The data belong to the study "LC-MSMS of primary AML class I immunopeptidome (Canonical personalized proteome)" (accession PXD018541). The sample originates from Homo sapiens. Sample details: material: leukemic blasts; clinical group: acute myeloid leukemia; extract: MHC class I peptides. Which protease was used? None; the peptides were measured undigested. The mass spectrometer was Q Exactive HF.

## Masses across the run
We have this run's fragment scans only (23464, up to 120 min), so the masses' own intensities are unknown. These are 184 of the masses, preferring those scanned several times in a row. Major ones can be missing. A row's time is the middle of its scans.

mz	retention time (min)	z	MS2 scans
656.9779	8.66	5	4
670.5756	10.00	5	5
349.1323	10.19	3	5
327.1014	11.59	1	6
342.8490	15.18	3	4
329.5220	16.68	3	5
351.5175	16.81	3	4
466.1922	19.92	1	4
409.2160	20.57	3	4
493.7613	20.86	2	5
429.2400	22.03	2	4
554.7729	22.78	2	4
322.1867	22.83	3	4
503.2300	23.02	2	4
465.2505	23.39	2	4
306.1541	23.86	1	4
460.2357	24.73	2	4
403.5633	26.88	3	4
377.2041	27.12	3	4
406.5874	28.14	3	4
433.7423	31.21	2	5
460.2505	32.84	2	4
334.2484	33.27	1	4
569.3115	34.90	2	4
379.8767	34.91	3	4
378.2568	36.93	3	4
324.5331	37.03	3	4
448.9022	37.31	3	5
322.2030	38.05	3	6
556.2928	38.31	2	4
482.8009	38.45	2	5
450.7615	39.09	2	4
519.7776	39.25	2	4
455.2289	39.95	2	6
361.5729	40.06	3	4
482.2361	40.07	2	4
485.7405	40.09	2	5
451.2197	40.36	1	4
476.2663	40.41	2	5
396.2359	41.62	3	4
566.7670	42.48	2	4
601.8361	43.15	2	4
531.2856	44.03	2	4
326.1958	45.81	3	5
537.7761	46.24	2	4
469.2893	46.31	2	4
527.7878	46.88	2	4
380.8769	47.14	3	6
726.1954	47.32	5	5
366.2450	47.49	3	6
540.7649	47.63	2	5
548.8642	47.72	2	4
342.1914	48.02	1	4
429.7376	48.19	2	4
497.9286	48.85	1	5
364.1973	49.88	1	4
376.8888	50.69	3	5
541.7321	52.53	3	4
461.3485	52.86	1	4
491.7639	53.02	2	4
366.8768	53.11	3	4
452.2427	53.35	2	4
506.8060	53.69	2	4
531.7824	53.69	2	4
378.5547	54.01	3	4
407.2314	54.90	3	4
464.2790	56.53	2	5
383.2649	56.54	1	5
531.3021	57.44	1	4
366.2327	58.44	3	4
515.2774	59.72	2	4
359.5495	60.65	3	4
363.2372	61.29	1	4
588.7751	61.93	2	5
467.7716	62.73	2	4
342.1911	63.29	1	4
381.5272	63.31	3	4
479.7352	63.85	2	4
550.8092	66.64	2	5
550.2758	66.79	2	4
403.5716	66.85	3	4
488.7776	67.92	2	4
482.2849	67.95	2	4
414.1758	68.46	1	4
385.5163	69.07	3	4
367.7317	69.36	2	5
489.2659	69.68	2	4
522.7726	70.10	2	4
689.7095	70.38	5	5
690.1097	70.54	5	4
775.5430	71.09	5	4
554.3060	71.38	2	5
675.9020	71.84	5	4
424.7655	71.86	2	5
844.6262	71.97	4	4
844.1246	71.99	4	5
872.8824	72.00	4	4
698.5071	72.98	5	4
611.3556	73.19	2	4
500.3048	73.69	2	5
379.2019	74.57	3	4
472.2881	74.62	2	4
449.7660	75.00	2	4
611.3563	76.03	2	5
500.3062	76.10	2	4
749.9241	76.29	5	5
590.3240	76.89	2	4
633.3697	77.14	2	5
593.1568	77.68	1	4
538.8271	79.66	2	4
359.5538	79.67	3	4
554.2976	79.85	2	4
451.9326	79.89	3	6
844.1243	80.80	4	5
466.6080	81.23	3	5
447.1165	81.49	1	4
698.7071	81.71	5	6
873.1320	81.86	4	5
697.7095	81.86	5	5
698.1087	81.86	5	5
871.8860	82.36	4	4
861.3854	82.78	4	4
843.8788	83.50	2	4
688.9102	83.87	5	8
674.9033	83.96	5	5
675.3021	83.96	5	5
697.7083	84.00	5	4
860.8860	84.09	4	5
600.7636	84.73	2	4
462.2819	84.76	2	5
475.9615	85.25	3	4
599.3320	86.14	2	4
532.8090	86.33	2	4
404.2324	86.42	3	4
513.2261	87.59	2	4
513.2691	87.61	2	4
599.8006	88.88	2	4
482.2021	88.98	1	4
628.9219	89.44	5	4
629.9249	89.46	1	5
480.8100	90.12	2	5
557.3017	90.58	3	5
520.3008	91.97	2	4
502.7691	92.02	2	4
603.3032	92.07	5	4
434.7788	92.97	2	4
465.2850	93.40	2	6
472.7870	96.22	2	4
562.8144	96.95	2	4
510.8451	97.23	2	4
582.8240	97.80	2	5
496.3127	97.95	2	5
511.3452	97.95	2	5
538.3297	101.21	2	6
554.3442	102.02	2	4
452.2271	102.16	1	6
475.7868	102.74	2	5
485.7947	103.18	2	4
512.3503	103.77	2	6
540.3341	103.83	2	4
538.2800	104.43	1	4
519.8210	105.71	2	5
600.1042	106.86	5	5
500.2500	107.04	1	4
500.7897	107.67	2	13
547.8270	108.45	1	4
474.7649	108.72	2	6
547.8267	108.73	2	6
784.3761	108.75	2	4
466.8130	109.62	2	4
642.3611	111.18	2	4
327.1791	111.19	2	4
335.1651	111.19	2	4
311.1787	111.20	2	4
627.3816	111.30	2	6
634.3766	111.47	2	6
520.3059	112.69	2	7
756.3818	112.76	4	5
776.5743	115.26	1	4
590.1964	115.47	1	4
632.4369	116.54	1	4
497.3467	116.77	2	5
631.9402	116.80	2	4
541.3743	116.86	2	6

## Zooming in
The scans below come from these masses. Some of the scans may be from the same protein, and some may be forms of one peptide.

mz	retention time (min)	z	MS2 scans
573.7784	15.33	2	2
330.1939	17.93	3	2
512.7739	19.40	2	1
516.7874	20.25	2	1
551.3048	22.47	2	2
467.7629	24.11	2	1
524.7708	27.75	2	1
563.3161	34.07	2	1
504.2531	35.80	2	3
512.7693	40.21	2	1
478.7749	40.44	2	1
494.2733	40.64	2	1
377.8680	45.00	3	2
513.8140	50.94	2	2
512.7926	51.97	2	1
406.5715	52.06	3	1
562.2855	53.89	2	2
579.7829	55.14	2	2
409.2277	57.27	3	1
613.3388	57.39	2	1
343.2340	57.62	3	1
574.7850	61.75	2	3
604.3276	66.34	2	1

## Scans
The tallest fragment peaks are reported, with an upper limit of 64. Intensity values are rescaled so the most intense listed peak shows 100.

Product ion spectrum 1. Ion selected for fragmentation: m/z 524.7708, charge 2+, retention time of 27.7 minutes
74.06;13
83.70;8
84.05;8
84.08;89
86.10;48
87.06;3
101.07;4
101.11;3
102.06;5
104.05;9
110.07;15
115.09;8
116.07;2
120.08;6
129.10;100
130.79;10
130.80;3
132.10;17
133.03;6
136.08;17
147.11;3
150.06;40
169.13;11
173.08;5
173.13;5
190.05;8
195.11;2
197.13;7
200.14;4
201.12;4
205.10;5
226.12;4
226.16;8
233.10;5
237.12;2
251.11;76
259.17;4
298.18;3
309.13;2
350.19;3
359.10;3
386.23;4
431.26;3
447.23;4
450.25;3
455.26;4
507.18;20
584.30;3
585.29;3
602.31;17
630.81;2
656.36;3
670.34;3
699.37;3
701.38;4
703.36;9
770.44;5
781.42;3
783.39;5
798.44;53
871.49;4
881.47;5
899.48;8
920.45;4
Candidate: KSKEEPVTM
Conf.: firm, 99%
Other candidates: none close
Peak assignments: [(150.06, "y1"), (251.11, "y2"), (447.23, "y4"), (920.45, "y8"), (602.31, "b5"), (699.37, "b6"), (350.19, "b6^2+"), (798.44, "b7"), (899.48, "b8"), (450.25, "b8^2+"), (233.10, "y2-H2O"), (455.26, "b4-H2O"), (584.30, "b5-H2O"), (585.29, "b5-NH3"), (881.47, "b8-H2O"), (101.11, "a1"), (770.44, "a7"), (871.49, "a8"), (298.18, "int. PVT"), (74.06, "imm. T"), (84.05, "imm. E-H2O"), (84.08, "imm. K-NH3"), (102.06, "imm. E"), (104.05, "imm. M")]

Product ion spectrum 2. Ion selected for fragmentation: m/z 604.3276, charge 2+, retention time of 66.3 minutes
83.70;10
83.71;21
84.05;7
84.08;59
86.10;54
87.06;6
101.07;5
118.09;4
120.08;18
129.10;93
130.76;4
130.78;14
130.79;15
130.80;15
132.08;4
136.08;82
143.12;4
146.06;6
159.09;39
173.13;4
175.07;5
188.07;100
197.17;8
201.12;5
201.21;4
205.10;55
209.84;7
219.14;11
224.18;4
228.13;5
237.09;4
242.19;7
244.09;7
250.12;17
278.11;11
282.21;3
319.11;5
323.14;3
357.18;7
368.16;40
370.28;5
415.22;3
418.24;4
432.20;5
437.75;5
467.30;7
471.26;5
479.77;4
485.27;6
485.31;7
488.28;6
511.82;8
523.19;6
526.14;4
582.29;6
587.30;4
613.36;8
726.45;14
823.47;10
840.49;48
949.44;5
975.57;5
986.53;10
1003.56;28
Candidate: KIKDQLNYW
Conf.: firm, 99%
Other candidates: none close
Peak assignments: [(205.10, "y1"), (368.16, "y2"), (242.19, "b2"), (370.28, "b3"), (485.31, "b4"), (613.36, "b5"), (726.45, "b6"), (840.49, "b7"), (1003.56, "b8"), (949.44, "y7-NH3"), (224.18, "b2-H2O"), (467.30, "b4-H2O"), (823.47, "b7-NH3"), (986.53, "b8-NH3"), (975.57, "a8"), (228.13, "int. LN"), (244.09, "int. DQ"), (250.12, "int. NY-CO"), (278.11, "int. NY"), (357.18, "int. DQL"), (485.27, "int. IKDQ"), (84.05, "imm. Q-NH3"), (84.08, "imm. K-NH3"), (86.10, "imm. L/I"), (87.06, "imm. N"), (101.07, "imm. Q"), (136.08, "imm. Y"), (159.09, "imm. W")]

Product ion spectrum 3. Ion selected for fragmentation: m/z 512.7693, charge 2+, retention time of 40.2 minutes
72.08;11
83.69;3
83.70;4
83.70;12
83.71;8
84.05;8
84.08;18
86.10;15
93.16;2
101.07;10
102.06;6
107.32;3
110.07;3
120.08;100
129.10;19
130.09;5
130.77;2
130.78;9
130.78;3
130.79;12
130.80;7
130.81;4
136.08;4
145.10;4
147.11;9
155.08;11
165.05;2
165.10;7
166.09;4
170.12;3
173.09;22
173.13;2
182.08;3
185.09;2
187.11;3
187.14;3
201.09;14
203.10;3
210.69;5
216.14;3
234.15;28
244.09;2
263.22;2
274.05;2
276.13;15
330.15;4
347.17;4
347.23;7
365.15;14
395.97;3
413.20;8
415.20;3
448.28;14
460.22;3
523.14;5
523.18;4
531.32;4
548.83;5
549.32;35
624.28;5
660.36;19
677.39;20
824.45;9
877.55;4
Candidate: EAFQTTISK
Conf.: firm, 99%
Other candidates: none close
Peak assignments: [(147.11, "y1"), (234.15, "y2"), (347.23, "y3"), (448.28, "y4"), (549.32, "y5"), (677.39, "y6"), (824.45, "y7"), (201.09, "b2"), (129.10, "y1-H2O"), (130.09, "y1-NH3"), (216.14, "y2-H2O"), (531.32, "y5-H2O"), (660.36, "y6-NH3"), (330.15, "b3-H2O"), (102.06, "a1"), (173.09, "a2"), (185.09, "int. TT-H2O"), (203.10, "int. TT"), (276.13, "int. FQ"), (347.17, "int. AFQ"), (84.05, "imm. E-H2O"), (84.08, "imm. K-NH3"), (86.10, "imm. L/I"), (101.07, "imm. Q"), (120.08, "imm. F")]

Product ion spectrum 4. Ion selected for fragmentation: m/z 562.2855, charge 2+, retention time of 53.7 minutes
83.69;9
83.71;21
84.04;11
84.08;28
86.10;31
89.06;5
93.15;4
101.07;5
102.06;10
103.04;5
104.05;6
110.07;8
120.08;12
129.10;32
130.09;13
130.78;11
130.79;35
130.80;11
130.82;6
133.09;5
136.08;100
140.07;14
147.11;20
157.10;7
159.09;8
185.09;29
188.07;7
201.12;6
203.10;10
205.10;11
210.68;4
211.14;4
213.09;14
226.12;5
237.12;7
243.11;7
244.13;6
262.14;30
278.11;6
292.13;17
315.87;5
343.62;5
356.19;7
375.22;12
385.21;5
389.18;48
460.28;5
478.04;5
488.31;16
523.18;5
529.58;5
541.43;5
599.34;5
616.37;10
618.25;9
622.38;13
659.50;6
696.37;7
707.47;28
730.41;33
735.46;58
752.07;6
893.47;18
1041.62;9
Candidate: ETYNQLLDK
Conf.: firm, 99%
Other candidates: none close
Peak assignments: [(147.11, "y1"), (262.14, "y2"), (375.22, "y3"), (488.31, "y4"), (616.37, "y5"), (730.41, "y6"), (893.47, "y7"), (129.10, "y1-H2O"), (130.09, "y1-NH3"), (244.13, "y2-H2O"), (599.34, "y5-NH3"), (213.09, "b2-H2O"), (618.25, "b5-H2O"), (102.06, "a1"), (203.10, "a2"), (356.19, "int. NQL"), (84.04, "imm. E-H2O"), (84.08, "imm. K-NH3"), (86.10, "imm. L/I"), (101.07, "imm. Q"), (136.08, "imm. Y")]

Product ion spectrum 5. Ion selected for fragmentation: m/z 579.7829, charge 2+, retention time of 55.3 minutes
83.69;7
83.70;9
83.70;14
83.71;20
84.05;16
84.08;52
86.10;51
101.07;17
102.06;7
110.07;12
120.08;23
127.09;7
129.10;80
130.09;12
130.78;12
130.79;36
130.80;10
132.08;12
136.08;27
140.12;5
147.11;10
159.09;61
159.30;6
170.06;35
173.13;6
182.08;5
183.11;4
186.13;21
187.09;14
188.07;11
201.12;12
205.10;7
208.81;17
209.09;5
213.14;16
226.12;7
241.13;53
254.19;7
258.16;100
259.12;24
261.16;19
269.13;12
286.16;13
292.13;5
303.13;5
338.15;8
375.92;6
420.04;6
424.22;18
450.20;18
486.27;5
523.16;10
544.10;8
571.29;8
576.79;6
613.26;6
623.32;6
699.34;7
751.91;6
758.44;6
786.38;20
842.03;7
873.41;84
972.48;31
Candidate: WVSSQFYNK
Conf.: firm, 99%
Other candidates: none close
Peak assignments: [(147.11, "y1"), (261.16, "y2"), (424.22, "y3"), (571.29, "y4"), (699.34, "y5"), (786.38, "y6"), (873.41, "y7"), (972.48, "y8"), (286.16, "b2"), (129.10, "y1-H2O"), (130.09, "y1-NH3"), (258.16, "a2"), (303.13, "int. SSQ"), (450.20, "int. SSQF"), (84.05, "imm. Q-NH3"), (84.08, "imm. K-NH3"), (101.07, "imm. Q"), (120.08, "imm. F"), (136.08, "imm. Y"), (159.09, "imm. W")]

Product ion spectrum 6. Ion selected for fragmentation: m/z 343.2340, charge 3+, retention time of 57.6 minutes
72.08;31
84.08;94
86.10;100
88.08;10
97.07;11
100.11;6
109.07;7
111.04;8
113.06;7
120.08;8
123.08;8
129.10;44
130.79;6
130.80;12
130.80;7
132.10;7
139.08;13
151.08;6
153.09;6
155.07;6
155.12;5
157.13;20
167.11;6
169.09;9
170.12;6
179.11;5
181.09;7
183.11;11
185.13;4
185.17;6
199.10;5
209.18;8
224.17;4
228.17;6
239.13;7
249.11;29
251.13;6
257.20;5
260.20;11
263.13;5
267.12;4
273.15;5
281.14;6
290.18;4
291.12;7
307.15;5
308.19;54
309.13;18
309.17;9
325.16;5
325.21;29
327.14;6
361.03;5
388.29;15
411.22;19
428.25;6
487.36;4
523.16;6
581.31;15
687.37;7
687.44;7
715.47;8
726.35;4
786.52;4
Candidate: KALDLVKKL
Conf.: firm, 99%
Other candidates: none close
Peak assignments: [(132.10, "y1"), (260.20, "y2"), (388.29, "y3"), (487.36, "y4"), (715.47, "y6"), (428.25, "b4"), (183.11, "b2-NH3"), (411.22, "b4-NH3"), (72.08, "imm. V"), (84.08, "imm. K-NH3"), (86.10, "imm. L/I")]

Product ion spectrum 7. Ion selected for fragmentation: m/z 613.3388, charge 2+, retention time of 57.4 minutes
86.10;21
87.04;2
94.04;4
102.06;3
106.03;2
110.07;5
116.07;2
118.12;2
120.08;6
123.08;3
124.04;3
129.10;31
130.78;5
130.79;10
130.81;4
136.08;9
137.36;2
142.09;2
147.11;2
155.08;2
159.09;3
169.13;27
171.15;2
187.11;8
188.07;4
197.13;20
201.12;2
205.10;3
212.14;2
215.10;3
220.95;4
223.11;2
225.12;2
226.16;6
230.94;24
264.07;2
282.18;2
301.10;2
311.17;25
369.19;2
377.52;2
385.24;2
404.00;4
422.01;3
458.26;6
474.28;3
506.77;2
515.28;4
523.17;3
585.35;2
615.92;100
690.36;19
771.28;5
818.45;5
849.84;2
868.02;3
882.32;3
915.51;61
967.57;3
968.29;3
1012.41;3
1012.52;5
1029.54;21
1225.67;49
Candidate: PVNPKTDRLW
Conf.: firm, 99%
Other candidates: none close
Peak assignments: [(205.10, "y1"), (474.28, "y3"), (690.36, "y5"), (818.45, "y6"), (915.51, "y7"), (458.26, "y7^2+"), (1029.54, "y8"), (515.28, "y8^2+"), (197.13, "b2"), (311.17, "b3"), (1012.52, "y8-NH3"), (506.77, "y8-NH3^2+"), (169.13, "a2"), (1225.67, "parent"), (86.10, "imm. L/I"), (159.09, "imm. W")]

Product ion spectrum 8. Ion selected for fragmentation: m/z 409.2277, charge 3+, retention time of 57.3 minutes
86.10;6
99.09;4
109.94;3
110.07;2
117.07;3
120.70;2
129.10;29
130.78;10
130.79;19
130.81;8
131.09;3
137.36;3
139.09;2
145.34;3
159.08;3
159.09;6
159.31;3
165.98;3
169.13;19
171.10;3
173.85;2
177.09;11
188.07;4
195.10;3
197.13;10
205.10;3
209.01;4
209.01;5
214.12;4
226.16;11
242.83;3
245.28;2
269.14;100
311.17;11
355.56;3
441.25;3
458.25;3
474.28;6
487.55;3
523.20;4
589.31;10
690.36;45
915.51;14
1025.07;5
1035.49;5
Same neutral mass as scan 7, in a different charge state and at about the same time. Recurring here: scan 7's b2, b3, y1, y3, y5, y7 and y7^2+.
Candidate: PVNPKTDRLW
Conf.: firm, 99%
Other candidates: none close
Peak assignments: [(205.10, "y1"), (474.28, "y3"), (589.31, "y4"), (690.36, "y5"), (915.51, "y7"), (458.25, "y7^2+"), (197.13, "b2"), (311.17, "b3"), (169.13, "a2"), (441.25, "int. NPKT"), (86.10, "imm. L/I"), (159.09, "imm. W")]

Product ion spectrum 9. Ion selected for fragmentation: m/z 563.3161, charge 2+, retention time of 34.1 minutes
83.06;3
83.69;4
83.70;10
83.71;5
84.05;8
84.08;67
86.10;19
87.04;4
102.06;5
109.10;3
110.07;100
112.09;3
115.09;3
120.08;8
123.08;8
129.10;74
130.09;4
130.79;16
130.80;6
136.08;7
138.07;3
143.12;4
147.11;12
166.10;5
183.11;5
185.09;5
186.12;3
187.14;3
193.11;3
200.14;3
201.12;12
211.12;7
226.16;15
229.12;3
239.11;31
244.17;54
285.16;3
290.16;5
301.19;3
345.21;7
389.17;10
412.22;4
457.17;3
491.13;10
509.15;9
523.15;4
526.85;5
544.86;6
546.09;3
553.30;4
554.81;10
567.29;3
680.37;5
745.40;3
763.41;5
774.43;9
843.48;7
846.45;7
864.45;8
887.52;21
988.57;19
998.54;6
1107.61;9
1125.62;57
Candidate: HTITNLTTPK
Conf.: firm, 99%
Other candidates: none close
Peak assignments: [(147.11, "y1"), (244.17, "y2"), (345.21, "y3"), (774.43, "y7"), (887.52, "y8"), (988.57, "y9"), (239.11, "b2"), (567.29, "b5"), (680.37, "b6"), (129.10, "y1-H2O"), (130.09, "y1-NH3"), (226.16, "y2-H2O"), (763.41, "b7-H2O"), (864.45, "b8-H2O"), (211.12, "a2"), (84.08, "imm. K-NH3"), (86.10, "imm. L/I"), (110.07, "imm. H")]

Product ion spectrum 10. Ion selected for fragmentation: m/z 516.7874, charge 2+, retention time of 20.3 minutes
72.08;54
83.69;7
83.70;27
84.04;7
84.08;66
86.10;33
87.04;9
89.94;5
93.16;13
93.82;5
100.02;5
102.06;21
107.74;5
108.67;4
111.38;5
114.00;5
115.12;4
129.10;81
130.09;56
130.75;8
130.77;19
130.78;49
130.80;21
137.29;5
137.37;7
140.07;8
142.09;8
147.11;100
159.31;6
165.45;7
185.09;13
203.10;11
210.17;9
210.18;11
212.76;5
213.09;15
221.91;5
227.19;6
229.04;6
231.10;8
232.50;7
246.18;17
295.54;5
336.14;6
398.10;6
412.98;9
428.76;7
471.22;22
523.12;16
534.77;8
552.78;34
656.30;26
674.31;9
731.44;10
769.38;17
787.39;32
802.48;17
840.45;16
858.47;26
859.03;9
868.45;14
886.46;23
Candidate: ETASRELVK
Conf.: firm, 99%
Other candidates: none close
Peak assignments: [(147.11, "y1"), (246.18, "y2"), (731.44, "y6"), (802.48, "y7"), (231.10, "b2"), (674.31, "b6"), (787.39, "b7"), (886.46, "b8"), (129.10, "y1-H2O"), (130.09, "y1-NH3"), (213.09, "b2-H2O"), (656.30, "b6-H2O"), (769.38, "b7-H2O"), (868.45, "b8-H2O"), (102.06, "a1"), (203.10, "a2"), (858.47, "a8"), (72.08, "imm. V"), (84.04, "imm. E-H2O"), (84.08, "imm. K-NH3"), (86.10, "imm. L/I")]

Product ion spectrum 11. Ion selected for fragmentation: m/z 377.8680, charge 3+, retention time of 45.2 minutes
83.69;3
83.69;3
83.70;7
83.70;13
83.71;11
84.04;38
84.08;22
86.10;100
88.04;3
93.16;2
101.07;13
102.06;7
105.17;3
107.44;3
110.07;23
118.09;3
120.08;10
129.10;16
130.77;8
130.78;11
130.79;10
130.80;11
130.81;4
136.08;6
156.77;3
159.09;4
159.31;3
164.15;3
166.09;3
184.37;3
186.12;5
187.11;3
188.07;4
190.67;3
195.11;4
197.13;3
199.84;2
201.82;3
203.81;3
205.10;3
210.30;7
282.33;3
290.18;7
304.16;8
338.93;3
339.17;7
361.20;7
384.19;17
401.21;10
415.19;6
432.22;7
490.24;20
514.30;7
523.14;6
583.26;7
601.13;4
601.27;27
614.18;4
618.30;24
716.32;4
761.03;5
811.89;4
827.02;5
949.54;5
Candidate: KGSQLQERW
Conf.: firm, 99%
Other candidates: none close
Peak assignments: [(205.10, "y1"), (361.20, "y2"), (490.24, "y3"), (618.30, "y4"), (186.12, "b2"), (401.21, "b4"), (514.30, "b5"), (601.27, "y4-NH3"), (384.19, "b4-NH3"), (84.04, "imm. E-H2O"), (84.08, "imm. K-NH3"), (86.10, "imm. L/I"), (101.07, "imm. Q"), (102.06, "imm. E"), (159.09, "imm. W")]

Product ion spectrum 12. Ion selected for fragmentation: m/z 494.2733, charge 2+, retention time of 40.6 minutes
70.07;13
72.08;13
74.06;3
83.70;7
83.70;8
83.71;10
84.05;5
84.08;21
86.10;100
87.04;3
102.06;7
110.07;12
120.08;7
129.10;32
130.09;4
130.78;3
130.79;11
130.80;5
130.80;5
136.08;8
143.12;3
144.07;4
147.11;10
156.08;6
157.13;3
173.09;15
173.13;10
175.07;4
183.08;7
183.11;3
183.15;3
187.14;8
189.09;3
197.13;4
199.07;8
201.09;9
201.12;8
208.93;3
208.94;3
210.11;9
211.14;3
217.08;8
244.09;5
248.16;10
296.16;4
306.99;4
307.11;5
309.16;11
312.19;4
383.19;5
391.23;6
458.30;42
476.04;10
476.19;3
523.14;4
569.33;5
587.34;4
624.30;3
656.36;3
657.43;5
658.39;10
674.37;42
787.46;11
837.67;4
Candidate: EALSEPLTK
Conf.: firm, 99%
Other candidates: none close
Peak assignments: [(147.11, "y1"), (248.16, "y2"), (458.30, "y4"), (587.34, "y5"), (674.37, "y6"), (787.46, "y7"), (201.09, "b2"), (129.10, "y1-H2O"), (130.09, "y1-NH3"), (569.33, "y5-H2O"), (656.36, "y6-H2O"), (183.08, "b2-H2O"), (296.16, "b3-H2O"), (383.19, "b4-H2O"), (102.06, "a1"), (173.09, "a2"), (173.13, "int. LS-CO"), (183.11, "int. LS-H2O"), (183.15, "int. PL-CO"), (189.09, "int. SE-CO"), (199.07, "int. SE-H2O"), (201.12, "int. LS"), (211.14, "int. PL"), (217.08, "int. SE"), (312.19, "int. PLT"), (70.07, "imm. P"), (74.06, "imm. T"), (84.05, "imm. E-H2O"), (84.08, "imm. K-NH3"), (86.10, "imm. L/I")]

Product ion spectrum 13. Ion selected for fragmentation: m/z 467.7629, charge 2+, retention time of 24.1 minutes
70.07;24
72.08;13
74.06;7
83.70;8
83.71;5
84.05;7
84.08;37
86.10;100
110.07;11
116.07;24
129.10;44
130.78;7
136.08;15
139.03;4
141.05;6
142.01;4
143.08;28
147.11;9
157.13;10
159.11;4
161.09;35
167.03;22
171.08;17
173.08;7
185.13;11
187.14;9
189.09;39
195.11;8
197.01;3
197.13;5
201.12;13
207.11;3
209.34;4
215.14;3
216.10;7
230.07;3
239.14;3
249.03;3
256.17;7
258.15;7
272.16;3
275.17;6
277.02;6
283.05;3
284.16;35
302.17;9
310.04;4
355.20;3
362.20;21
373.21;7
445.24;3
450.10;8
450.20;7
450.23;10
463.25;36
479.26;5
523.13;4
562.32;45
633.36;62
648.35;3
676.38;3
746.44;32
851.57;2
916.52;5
Candidate: STLAVTSQK
Conf.: firm, 99%
Other candidates: none close
Peak assignments: [(147.11, "y1"), (275.17, "y2"), (362.20, "y3"), (463.25, "y4"), (562.32, "y5"), (633.36, "y6"), (746.44, "y7"), (189.09, "b2"), (302.17, "b3"), (373.21, "b4"), (129.10, "y1-H2O"), (258.15, "y2-NH3"), (445.24, "y4-H2O"), (171.08, "b2-H2O"), (284.16, "b3-H2O"), (355.20, "b4-H2O"), (161.09, "a2"), (157.13, "int. LA-CO"), (185.13, "int. LA"), (187.14, "int. TL-CO"), (197.13, "int. TL-H2O"), (201.12, "int. VT"), (215.14, "int. TL"), (216.10, "int. SQ"), (272.16, "int. AVT"), (72.08, "imm. V"), (74.06, "imm. T"), (84.05, "imm. Q-NH3"), (84.08, "imm. K-NH3"), (86.10, "imm. L/I")]

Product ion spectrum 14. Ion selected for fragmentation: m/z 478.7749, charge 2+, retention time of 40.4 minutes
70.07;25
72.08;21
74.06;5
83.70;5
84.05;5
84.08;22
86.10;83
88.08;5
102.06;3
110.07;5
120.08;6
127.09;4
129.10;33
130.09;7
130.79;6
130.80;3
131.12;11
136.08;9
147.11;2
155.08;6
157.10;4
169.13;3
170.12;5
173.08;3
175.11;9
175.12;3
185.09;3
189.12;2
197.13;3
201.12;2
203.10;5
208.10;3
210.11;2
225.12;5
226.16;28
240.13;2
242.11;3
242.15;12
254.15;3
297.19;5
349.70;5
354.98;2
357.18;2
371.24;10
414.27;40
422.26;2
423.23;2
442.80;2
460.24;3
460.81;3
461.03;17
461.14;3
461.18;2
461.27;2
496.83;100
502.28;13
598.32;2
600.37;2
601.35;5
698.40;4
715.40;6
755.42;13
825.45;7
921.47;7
Candidate: IQDSVPKAV
Conf.: tentative, 60%
Other candidates: none close
Peak assignments: [(189.12, "y2"), (414.27, "y4"), (600.37, "y6"), (715.40, "y7"), (242.15, "b2"), (357.18, "b3"), (825.45, "y8-H2O"), (225.12, "b2-NH3"), (297.19, "int. PKA"), (70.07, "imm. P"), (72.08, "imm. V"), (84.05, "imm. Q-NH3"), (84.08, "imm. K-NH3"), (86.10, "imm. L/I")]

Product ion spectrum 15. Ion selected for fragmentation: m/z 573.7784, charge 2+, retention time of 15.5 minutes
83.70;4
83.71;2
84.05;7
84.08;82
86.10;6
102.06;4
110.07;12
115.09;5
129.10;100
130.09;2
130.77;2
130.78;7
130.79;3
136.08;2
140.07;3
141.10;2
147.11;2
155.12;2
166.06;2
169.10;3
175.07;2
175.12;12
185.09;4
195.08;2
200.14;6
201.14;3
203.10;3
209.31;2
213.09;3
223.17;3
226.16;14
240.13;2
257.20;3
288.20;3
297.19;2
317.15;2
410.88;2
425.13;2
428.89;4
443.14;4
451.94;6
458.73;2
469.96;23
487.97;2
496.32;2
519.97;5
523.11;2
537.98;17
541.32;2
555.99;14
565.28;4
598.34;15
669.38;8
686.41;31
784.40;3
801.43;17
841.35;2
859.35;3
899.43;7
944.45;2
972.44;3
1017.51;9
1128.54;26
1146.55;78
Candidate: ETDDAGNRLR
Conf.: firm, 99%
Other candidates: none close
Peak assignments: [(175.12, "y1"), (288.20, "y2"), (686.41, "y6"), (801.43, "y7"), (458.73, "y8^2+"), (1017.51, "y9"), (859.35, "b8"), (972.44, "b9"), (541.32, "y4-NH3"), (598.34, "y5-NH3"), (669.38, "y6-NH3"), (784.40, "y7-NH3"), (899.43, "y8-NH3"), (213.09, "b2-H2O"), (443.14, "b4-H2O"), (841.35, "b8-H2O"), (102.06, "a1"), (203.10, "a2"), (944.45, "a9"), (1146.55, "parent"), (84.05, "imm. E-H2O"), (86.10, "imm. L/I")]

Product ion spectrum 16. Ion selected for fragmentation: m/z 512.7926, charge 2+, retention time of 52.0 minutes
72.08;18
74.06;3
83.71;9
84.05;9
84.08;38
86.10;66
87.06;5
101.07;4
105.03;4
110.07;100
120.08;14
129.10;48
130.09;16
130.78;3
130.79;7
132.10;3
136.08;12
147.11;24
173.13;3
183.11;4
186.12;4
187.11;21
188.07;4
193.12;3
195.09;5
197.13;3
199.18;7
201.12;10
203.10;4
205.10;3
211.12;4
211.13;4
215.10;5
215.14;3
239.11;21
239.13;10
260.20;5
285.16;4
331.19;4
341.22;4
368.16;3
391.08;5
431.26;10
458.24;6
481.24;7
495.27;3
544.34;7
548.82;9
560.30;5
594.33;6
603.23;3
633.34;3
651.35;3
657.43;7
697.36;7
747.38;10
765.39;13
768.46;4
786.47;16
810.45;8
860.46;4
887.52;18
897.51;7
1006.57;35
Candidate: HTELLGNLK
Conf.: firm, 99%
Other candidates: none close
Peak assignments: [(147.11, "y1"), (260.20, "y2"), (431.26, "y4"), (544.34, "y5"), (657.43, "y6"), (786.47, "y7"), (887.52, "y8"), (239.11, "b2"), (368.16, "b3"), (481.24, "b4"), (594.33, "b5"), (651.35, "b6"), (765.39, "b7"), (129.10, "y1-H2O"), (130.09, "y1-NH3"), (768.46, "y7-H2O"), (633.34, "b6-H2O"), (747.38, "b7-H2O"), (860.46, "b8-H2O"), (211.12, "a2"), (285.16, "int. LGN"), (74.06, "imm. T"), (84.05, "imm. E-H2O"), (84.08, "imm. K-NH3"), (86.10, "imm. L/I"), (87.06, "imm. N"), (110.07, "imm. H")]

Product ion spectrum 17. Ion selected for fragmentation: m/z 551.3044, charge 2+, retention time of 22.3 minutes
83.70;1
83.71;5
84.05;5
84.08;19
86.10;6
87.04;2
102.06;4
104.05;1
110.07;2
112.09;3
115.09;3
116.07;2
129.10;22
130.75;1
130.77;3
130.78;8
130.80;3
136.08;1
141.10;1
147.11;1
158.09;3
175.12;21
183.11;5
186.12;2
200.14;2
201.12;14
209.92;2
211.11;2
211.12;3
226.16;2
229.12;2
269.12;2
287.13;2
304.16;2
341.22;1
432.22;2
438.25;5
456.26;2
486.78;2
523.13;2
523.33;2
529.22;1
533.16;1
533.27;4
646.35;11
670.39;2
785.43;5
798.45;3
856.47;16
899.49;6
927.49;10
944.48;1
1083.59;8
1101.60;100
Candidate: EVARLTQER
Conf.: firm, 99%
Other candidates: none close
Peak assignments: [(175.12, "y1"), (304.16, "y2"), (432.22, "y3"), (533.27, "y4"), (646.35, "y5"), (486.78, "y8^2+"), (229.12, "b2"), (456.26, "b4"), (670.39, "b6"), (798.45, "b7"), (927.49, "b8"), (158.09, "y1-NH3"), (287.13, "y2-NH3"), (785.43, "y6-NH3"), (856.47, "y7-NH3"), (211.11, "b2-H2O"), (438.25, "b4-H2O"), (102.06, "a1"), (201.12, "a2"), (899.49, "a8"), (1101.60, "parent"), (84.05, "imm. E-H2O"), (86.10, "imm. L/I"), (112.09, "imm. R-NH3")]

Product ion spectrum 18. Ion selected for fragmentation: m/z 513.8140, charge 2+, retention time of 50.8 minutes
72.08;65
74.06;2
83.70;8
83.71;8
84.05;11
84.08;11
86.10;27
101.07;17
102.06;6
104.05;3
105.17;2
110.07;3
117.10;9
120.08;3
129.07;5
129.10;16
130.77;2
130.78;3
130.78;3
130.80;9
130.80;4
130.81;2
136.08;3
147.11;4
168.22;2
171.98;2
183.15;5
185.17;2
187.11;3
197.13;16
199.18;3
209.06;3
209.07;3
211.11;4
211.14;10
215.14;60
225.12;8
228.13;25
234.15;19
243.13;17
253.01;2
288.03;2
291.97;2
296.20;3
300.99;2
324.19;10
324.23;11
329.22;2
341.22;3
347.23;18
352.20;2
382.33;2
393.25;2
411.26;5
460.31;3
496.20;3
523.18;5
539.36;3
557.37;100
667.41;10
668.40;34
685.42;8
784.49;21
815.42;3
Candidate: EIVQPIISK
Conf.: firm, 99%
Other candidates: none close
Peak assignments: [(147.11, "y1"), (234.15, "y2"), (347.23, "y3"), (460.31, "y4"), (557.37, "y5"), (685.42, "y6"), (784.49, "y7"), (243.13, "b2"), (129.10, "y1-H2O"), (329.22, "y3-H2O"), (539.36, "y5-H2O"), (667.41, "y6-H2O"), (668.40, "y6-NH3"), (225.12, "b2-H2O"), (324.19, "b3-H2O"), (102.06, "a1"), (215.14, "a2"), (183.15, "int. PI-CO"), (211.14, "int. PI"), (228.13, "int. VQ"), (324.23, "int. PII"), (341.22, "int. IVQ"), (411.26, "int. PIIS"), (72.08, "imm. V"), (84.05, "imm. E-H2O"), (84.08, "imm. K-NH3"), (86.10, "imm. L/I"), (101.07, "imm. Q")]

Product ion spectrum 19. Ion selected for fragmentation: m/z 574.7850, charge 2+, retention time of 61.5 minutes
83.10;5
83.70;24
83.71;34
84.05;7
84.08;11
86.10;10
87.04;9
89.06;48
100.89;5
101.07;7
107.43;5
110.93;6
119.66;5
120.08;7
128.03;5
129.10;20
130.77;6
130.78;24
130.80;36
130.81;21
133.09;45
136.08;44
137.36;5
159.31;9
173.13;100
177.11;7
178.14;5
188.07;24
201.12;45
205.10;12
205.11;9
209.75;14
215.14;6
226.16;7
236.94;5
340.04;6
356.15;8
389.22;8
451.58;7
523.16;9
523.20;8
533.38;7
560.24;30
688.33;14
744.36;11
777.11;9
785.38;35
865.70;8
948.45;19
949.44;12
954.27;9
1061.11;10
Candidate: TVYPKPEEW
Conf.: firm, 99%
Other candidates: none close
Peak assignments: [(205.10, "y1"), (560.24, "y4"), (688.33, "y5"), (785.38, "y6"), (948.45, "y7"), (201.12, "b2"), (173.13, "a2"), (356.15, "int. PEE"), (389.22, "int. YPK"), (84.05, "imm. E-H2O"), (84.08, "imm. K-NH3"), (136.08, "imm. Y")]

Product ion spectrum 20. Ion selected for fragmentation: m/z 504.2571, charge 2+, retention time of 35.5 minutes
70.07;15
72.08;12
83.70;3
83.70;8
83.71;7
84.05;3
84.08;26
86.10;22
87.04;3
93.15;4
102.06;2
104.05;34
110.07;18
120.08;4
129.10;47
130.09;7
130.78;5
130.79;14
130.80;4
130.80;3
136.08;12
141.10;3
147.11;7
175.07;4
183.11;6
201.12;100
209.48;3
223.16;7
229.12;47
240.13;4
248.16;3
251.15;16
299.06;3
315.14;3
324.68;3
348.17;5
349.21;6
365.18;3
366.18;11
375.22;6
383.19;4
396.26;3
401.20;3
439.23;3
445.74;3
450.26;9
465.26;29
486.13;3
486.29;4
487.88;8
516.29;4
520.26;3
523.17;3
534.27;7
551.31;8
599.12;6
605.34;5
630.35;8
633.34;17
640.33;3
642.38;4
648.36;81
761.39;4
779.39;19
Candidate: DIMPTTTTK
Conf.: firm, 99%
Other candidates: none close
Peak assignments: [(147.11, "y1"), (248.16, "y2"), (349.21, "y3"), (450.26, "y4"), (551.31, "y5"), (648.36, "y6"), (324.68, "y6^2+"), (779.39, "y7"), (229.12, "b2"), (129.10, "y1-H2O"), (130.09, "y1-NH3"), (630.35, "y6-H2O"), (761.39, "y7-H2O"), (201.12, "a2"), (401.20, "int. PTTT"), (70.07, "imm. P"), (84.08, "imm. K-NH3"), (86.10, "imm. L/I"), (104.05, "imm. M")]

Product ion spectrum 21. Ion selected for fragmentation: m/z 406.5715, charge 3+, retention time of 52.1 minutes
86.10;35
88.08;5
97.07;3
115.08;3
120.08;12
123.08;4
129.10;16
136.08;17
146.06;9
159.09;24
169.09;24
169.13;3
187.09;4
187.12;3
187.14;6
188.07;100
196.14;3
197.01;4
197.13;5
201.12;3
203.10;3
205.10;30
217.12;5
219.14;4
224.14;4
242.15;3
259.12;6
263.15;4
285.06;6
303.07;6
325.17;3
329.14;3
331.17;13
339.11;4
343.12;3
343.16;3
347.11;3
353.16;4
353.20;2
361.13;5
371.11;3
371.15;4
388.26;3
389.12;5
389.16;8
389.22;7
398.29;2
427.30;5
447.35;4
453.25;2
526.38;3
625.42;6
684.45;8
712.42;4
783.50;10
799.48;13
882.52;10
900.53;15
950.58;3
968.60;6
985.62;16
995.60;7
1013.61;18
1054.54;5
Candidate: RLKKSADTLW
Conf.: firm, 99%
Other candidates: none close
Peak assignments: [(205.10, "y1"), (398.29, "b3"), (526.38, "b4"), (684.45, "b6"), (799.48, "b7"), (900.53, "b8"), (1013.61, "b9"), (187.09, "y1-H2O"), (882.52, "b8-H2O"), (995.60, "b9-H2O"), (985.62, "a9"), (86.10, "imm. L/I"), (159.09, "imm. W")]

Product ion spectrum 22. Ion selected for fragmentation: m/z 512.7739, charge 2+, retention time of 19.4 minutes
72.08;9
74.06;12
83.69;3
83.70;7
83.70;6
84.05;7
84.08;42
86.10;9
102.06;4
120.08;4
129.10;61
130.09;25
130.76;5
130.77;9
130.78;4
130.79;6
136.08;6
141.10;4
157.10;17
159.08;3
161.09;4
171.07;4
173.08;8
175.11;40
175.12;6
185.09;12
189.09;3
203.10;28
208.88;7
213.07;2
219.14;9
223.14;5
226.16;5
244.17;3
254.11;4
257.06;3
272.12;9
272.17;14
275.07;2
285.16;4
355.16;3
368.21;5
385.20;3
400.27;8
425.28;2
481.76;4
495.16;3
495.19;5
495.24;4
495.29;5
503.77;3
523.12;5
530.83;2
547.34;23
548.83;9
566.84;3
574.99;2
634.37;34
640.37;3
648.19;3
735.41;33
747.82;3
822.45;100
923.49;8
Candidate: TTSTSFKPR
Conf.: firm, 99%
Other candidates: none close
Peak assignments: [(175.12, "y1"), (272.17, "y2"), (400.27, "y3"), (547.34, "y4"), (634.37, "y5"), (735.41, "y6"), (368.21, "y6^2+"), (822.45, "y7"), (923.49, "y8"), (203.10, "b2"), (185.09, "b2-H2O"), (272.12, "b3-H2O"), (74.06, "a1"), (175.11, "a2"), (503.77, "parent-H2O^2+"), (161.09, "int. TS-CO"), (189.09, "int. TS"), (226.16, "int. KP"), (84.08, "imm. K-NH3"), (120.08, "imm. F")]

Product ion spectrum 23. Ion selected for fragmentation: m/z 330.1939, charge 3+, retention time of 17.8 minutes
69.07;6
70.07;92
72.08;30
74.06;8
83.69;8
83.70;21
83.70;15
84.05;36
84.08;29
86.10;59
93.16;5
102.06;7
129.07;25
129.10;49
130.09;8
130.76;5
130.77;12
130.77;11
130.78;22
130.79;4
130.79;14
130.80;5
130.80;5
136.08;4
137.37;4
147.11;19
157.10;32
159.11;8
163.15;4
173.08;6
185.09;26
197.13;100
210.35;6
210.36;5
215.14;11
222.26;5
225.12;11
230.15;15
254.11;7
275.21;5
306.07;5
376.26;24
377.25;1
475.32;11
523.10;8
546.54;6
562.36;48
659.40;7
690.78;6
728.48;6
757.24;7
Candidate: EISPSVTKK
Conf.: firm, 99%
Other candidates: none close
Peak assignments: [(147.11, "y1"), (74.06, "y1^2+"), (275.21, "y2"), (376.26, "y3"), (475.32, "y4"), (562.36, "y5"), (659.40, "y6"), (129.10, "y1-H2O"), (130.09, "y1-NH3"), (225.12, "b2-H2O"), (102.06, "a1"), (215.14, "a2"), (70.07, "imm. P"), (72.08, "imm. V"), (84.05, "imm. E-H2O"), (84.08, "imm. K-NH3"), (86.10, "imm. L/I")]

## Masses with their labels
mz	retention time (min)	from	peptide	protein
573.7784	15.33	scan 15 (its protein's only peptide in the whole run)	ETDDAGNRLR	MED31 (rests on one peptide)
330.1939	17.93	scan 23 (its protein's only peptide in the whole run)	EISPSVTKK	RYBP (rests on one peptide)
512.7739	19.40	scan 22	TTSTSFKPR	SETD1A
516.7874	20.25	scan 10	ETASRELVK	NUMA1
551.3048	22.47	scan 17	EVARLTQER	NUMA1
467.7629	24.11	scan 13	STLAVTSQK	VPS13B
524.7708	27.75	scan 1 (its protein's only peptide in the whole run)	KSKEEPVTM	RNF130 (rests on one peptide)
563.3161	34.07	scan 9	HTITNLTTPK	SETD1A
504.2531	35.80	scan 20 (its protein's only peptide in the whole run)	DIMPTTTTK	STON2 (rests on one peptide)
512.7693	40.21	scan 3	EAFQTTISK	PSME2
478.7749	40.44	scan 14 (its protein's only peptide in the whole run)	IQDSVPKAV (uncertain)	DNM1L, if the peptide is right (rests on one peptide)
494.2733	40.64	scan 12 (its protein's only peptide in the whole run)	EALSEPLTK	CAPN7 (rests on one peptide)
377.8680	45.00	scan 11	KGSQLQERW	MACF1
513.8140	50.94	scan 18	EIVQPIISK	HSPA5
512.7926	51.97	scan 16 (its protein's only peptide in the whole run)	HTELLGNLK	BBS2 (rests on one peptide)
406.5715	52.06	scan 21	RLKKSADTLW	LDHA
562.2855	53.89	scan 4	ETYNQLLDK	MACF1
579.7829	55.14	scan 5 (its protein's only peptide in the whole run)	WVSSQFYNK	BECN1 (rests on one peptide)
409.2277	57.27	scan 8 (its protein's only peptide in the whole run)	PVNPKTDRLW	DDX1 (rests on one peptide)
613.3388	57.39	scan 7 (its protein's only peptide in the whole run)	PVNPKTDRLW	DDX1 (rests on one peptide)
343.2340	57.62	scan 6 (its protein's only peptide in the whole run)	KALDLVKKL	CHEK2 (rests on one peptide)
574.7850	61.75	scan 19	TVYPKPEEW	POLR2C
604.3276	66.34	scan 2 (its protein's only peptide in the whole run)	KIKDQLNYW	MICAL1 (rests on one peptide)

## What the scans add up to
- Scans 4 and 11: 2 peptides of Microtubule-actin cross-linking factor 1, isoforms 1/2/3/4/5 (MACF1, Q9UPN3). These scans cover residues 1248-1256 and 6387-6395 of its 7388 residues.
- Scans 9 and 22: 2 peptides of Histone-lysine N-methyltransferase SETD1A (SETD1A, O15047). These scans cover residues 291-299 and 1468-1477 of its 1707 residues.
- Scans 10 and 17: 2 peptides of Nuclear mitotic apparatus protein 1 (NUMA1, Q14980). These scans cover residues 931-939 and 1005-1013 of its 2115 residues.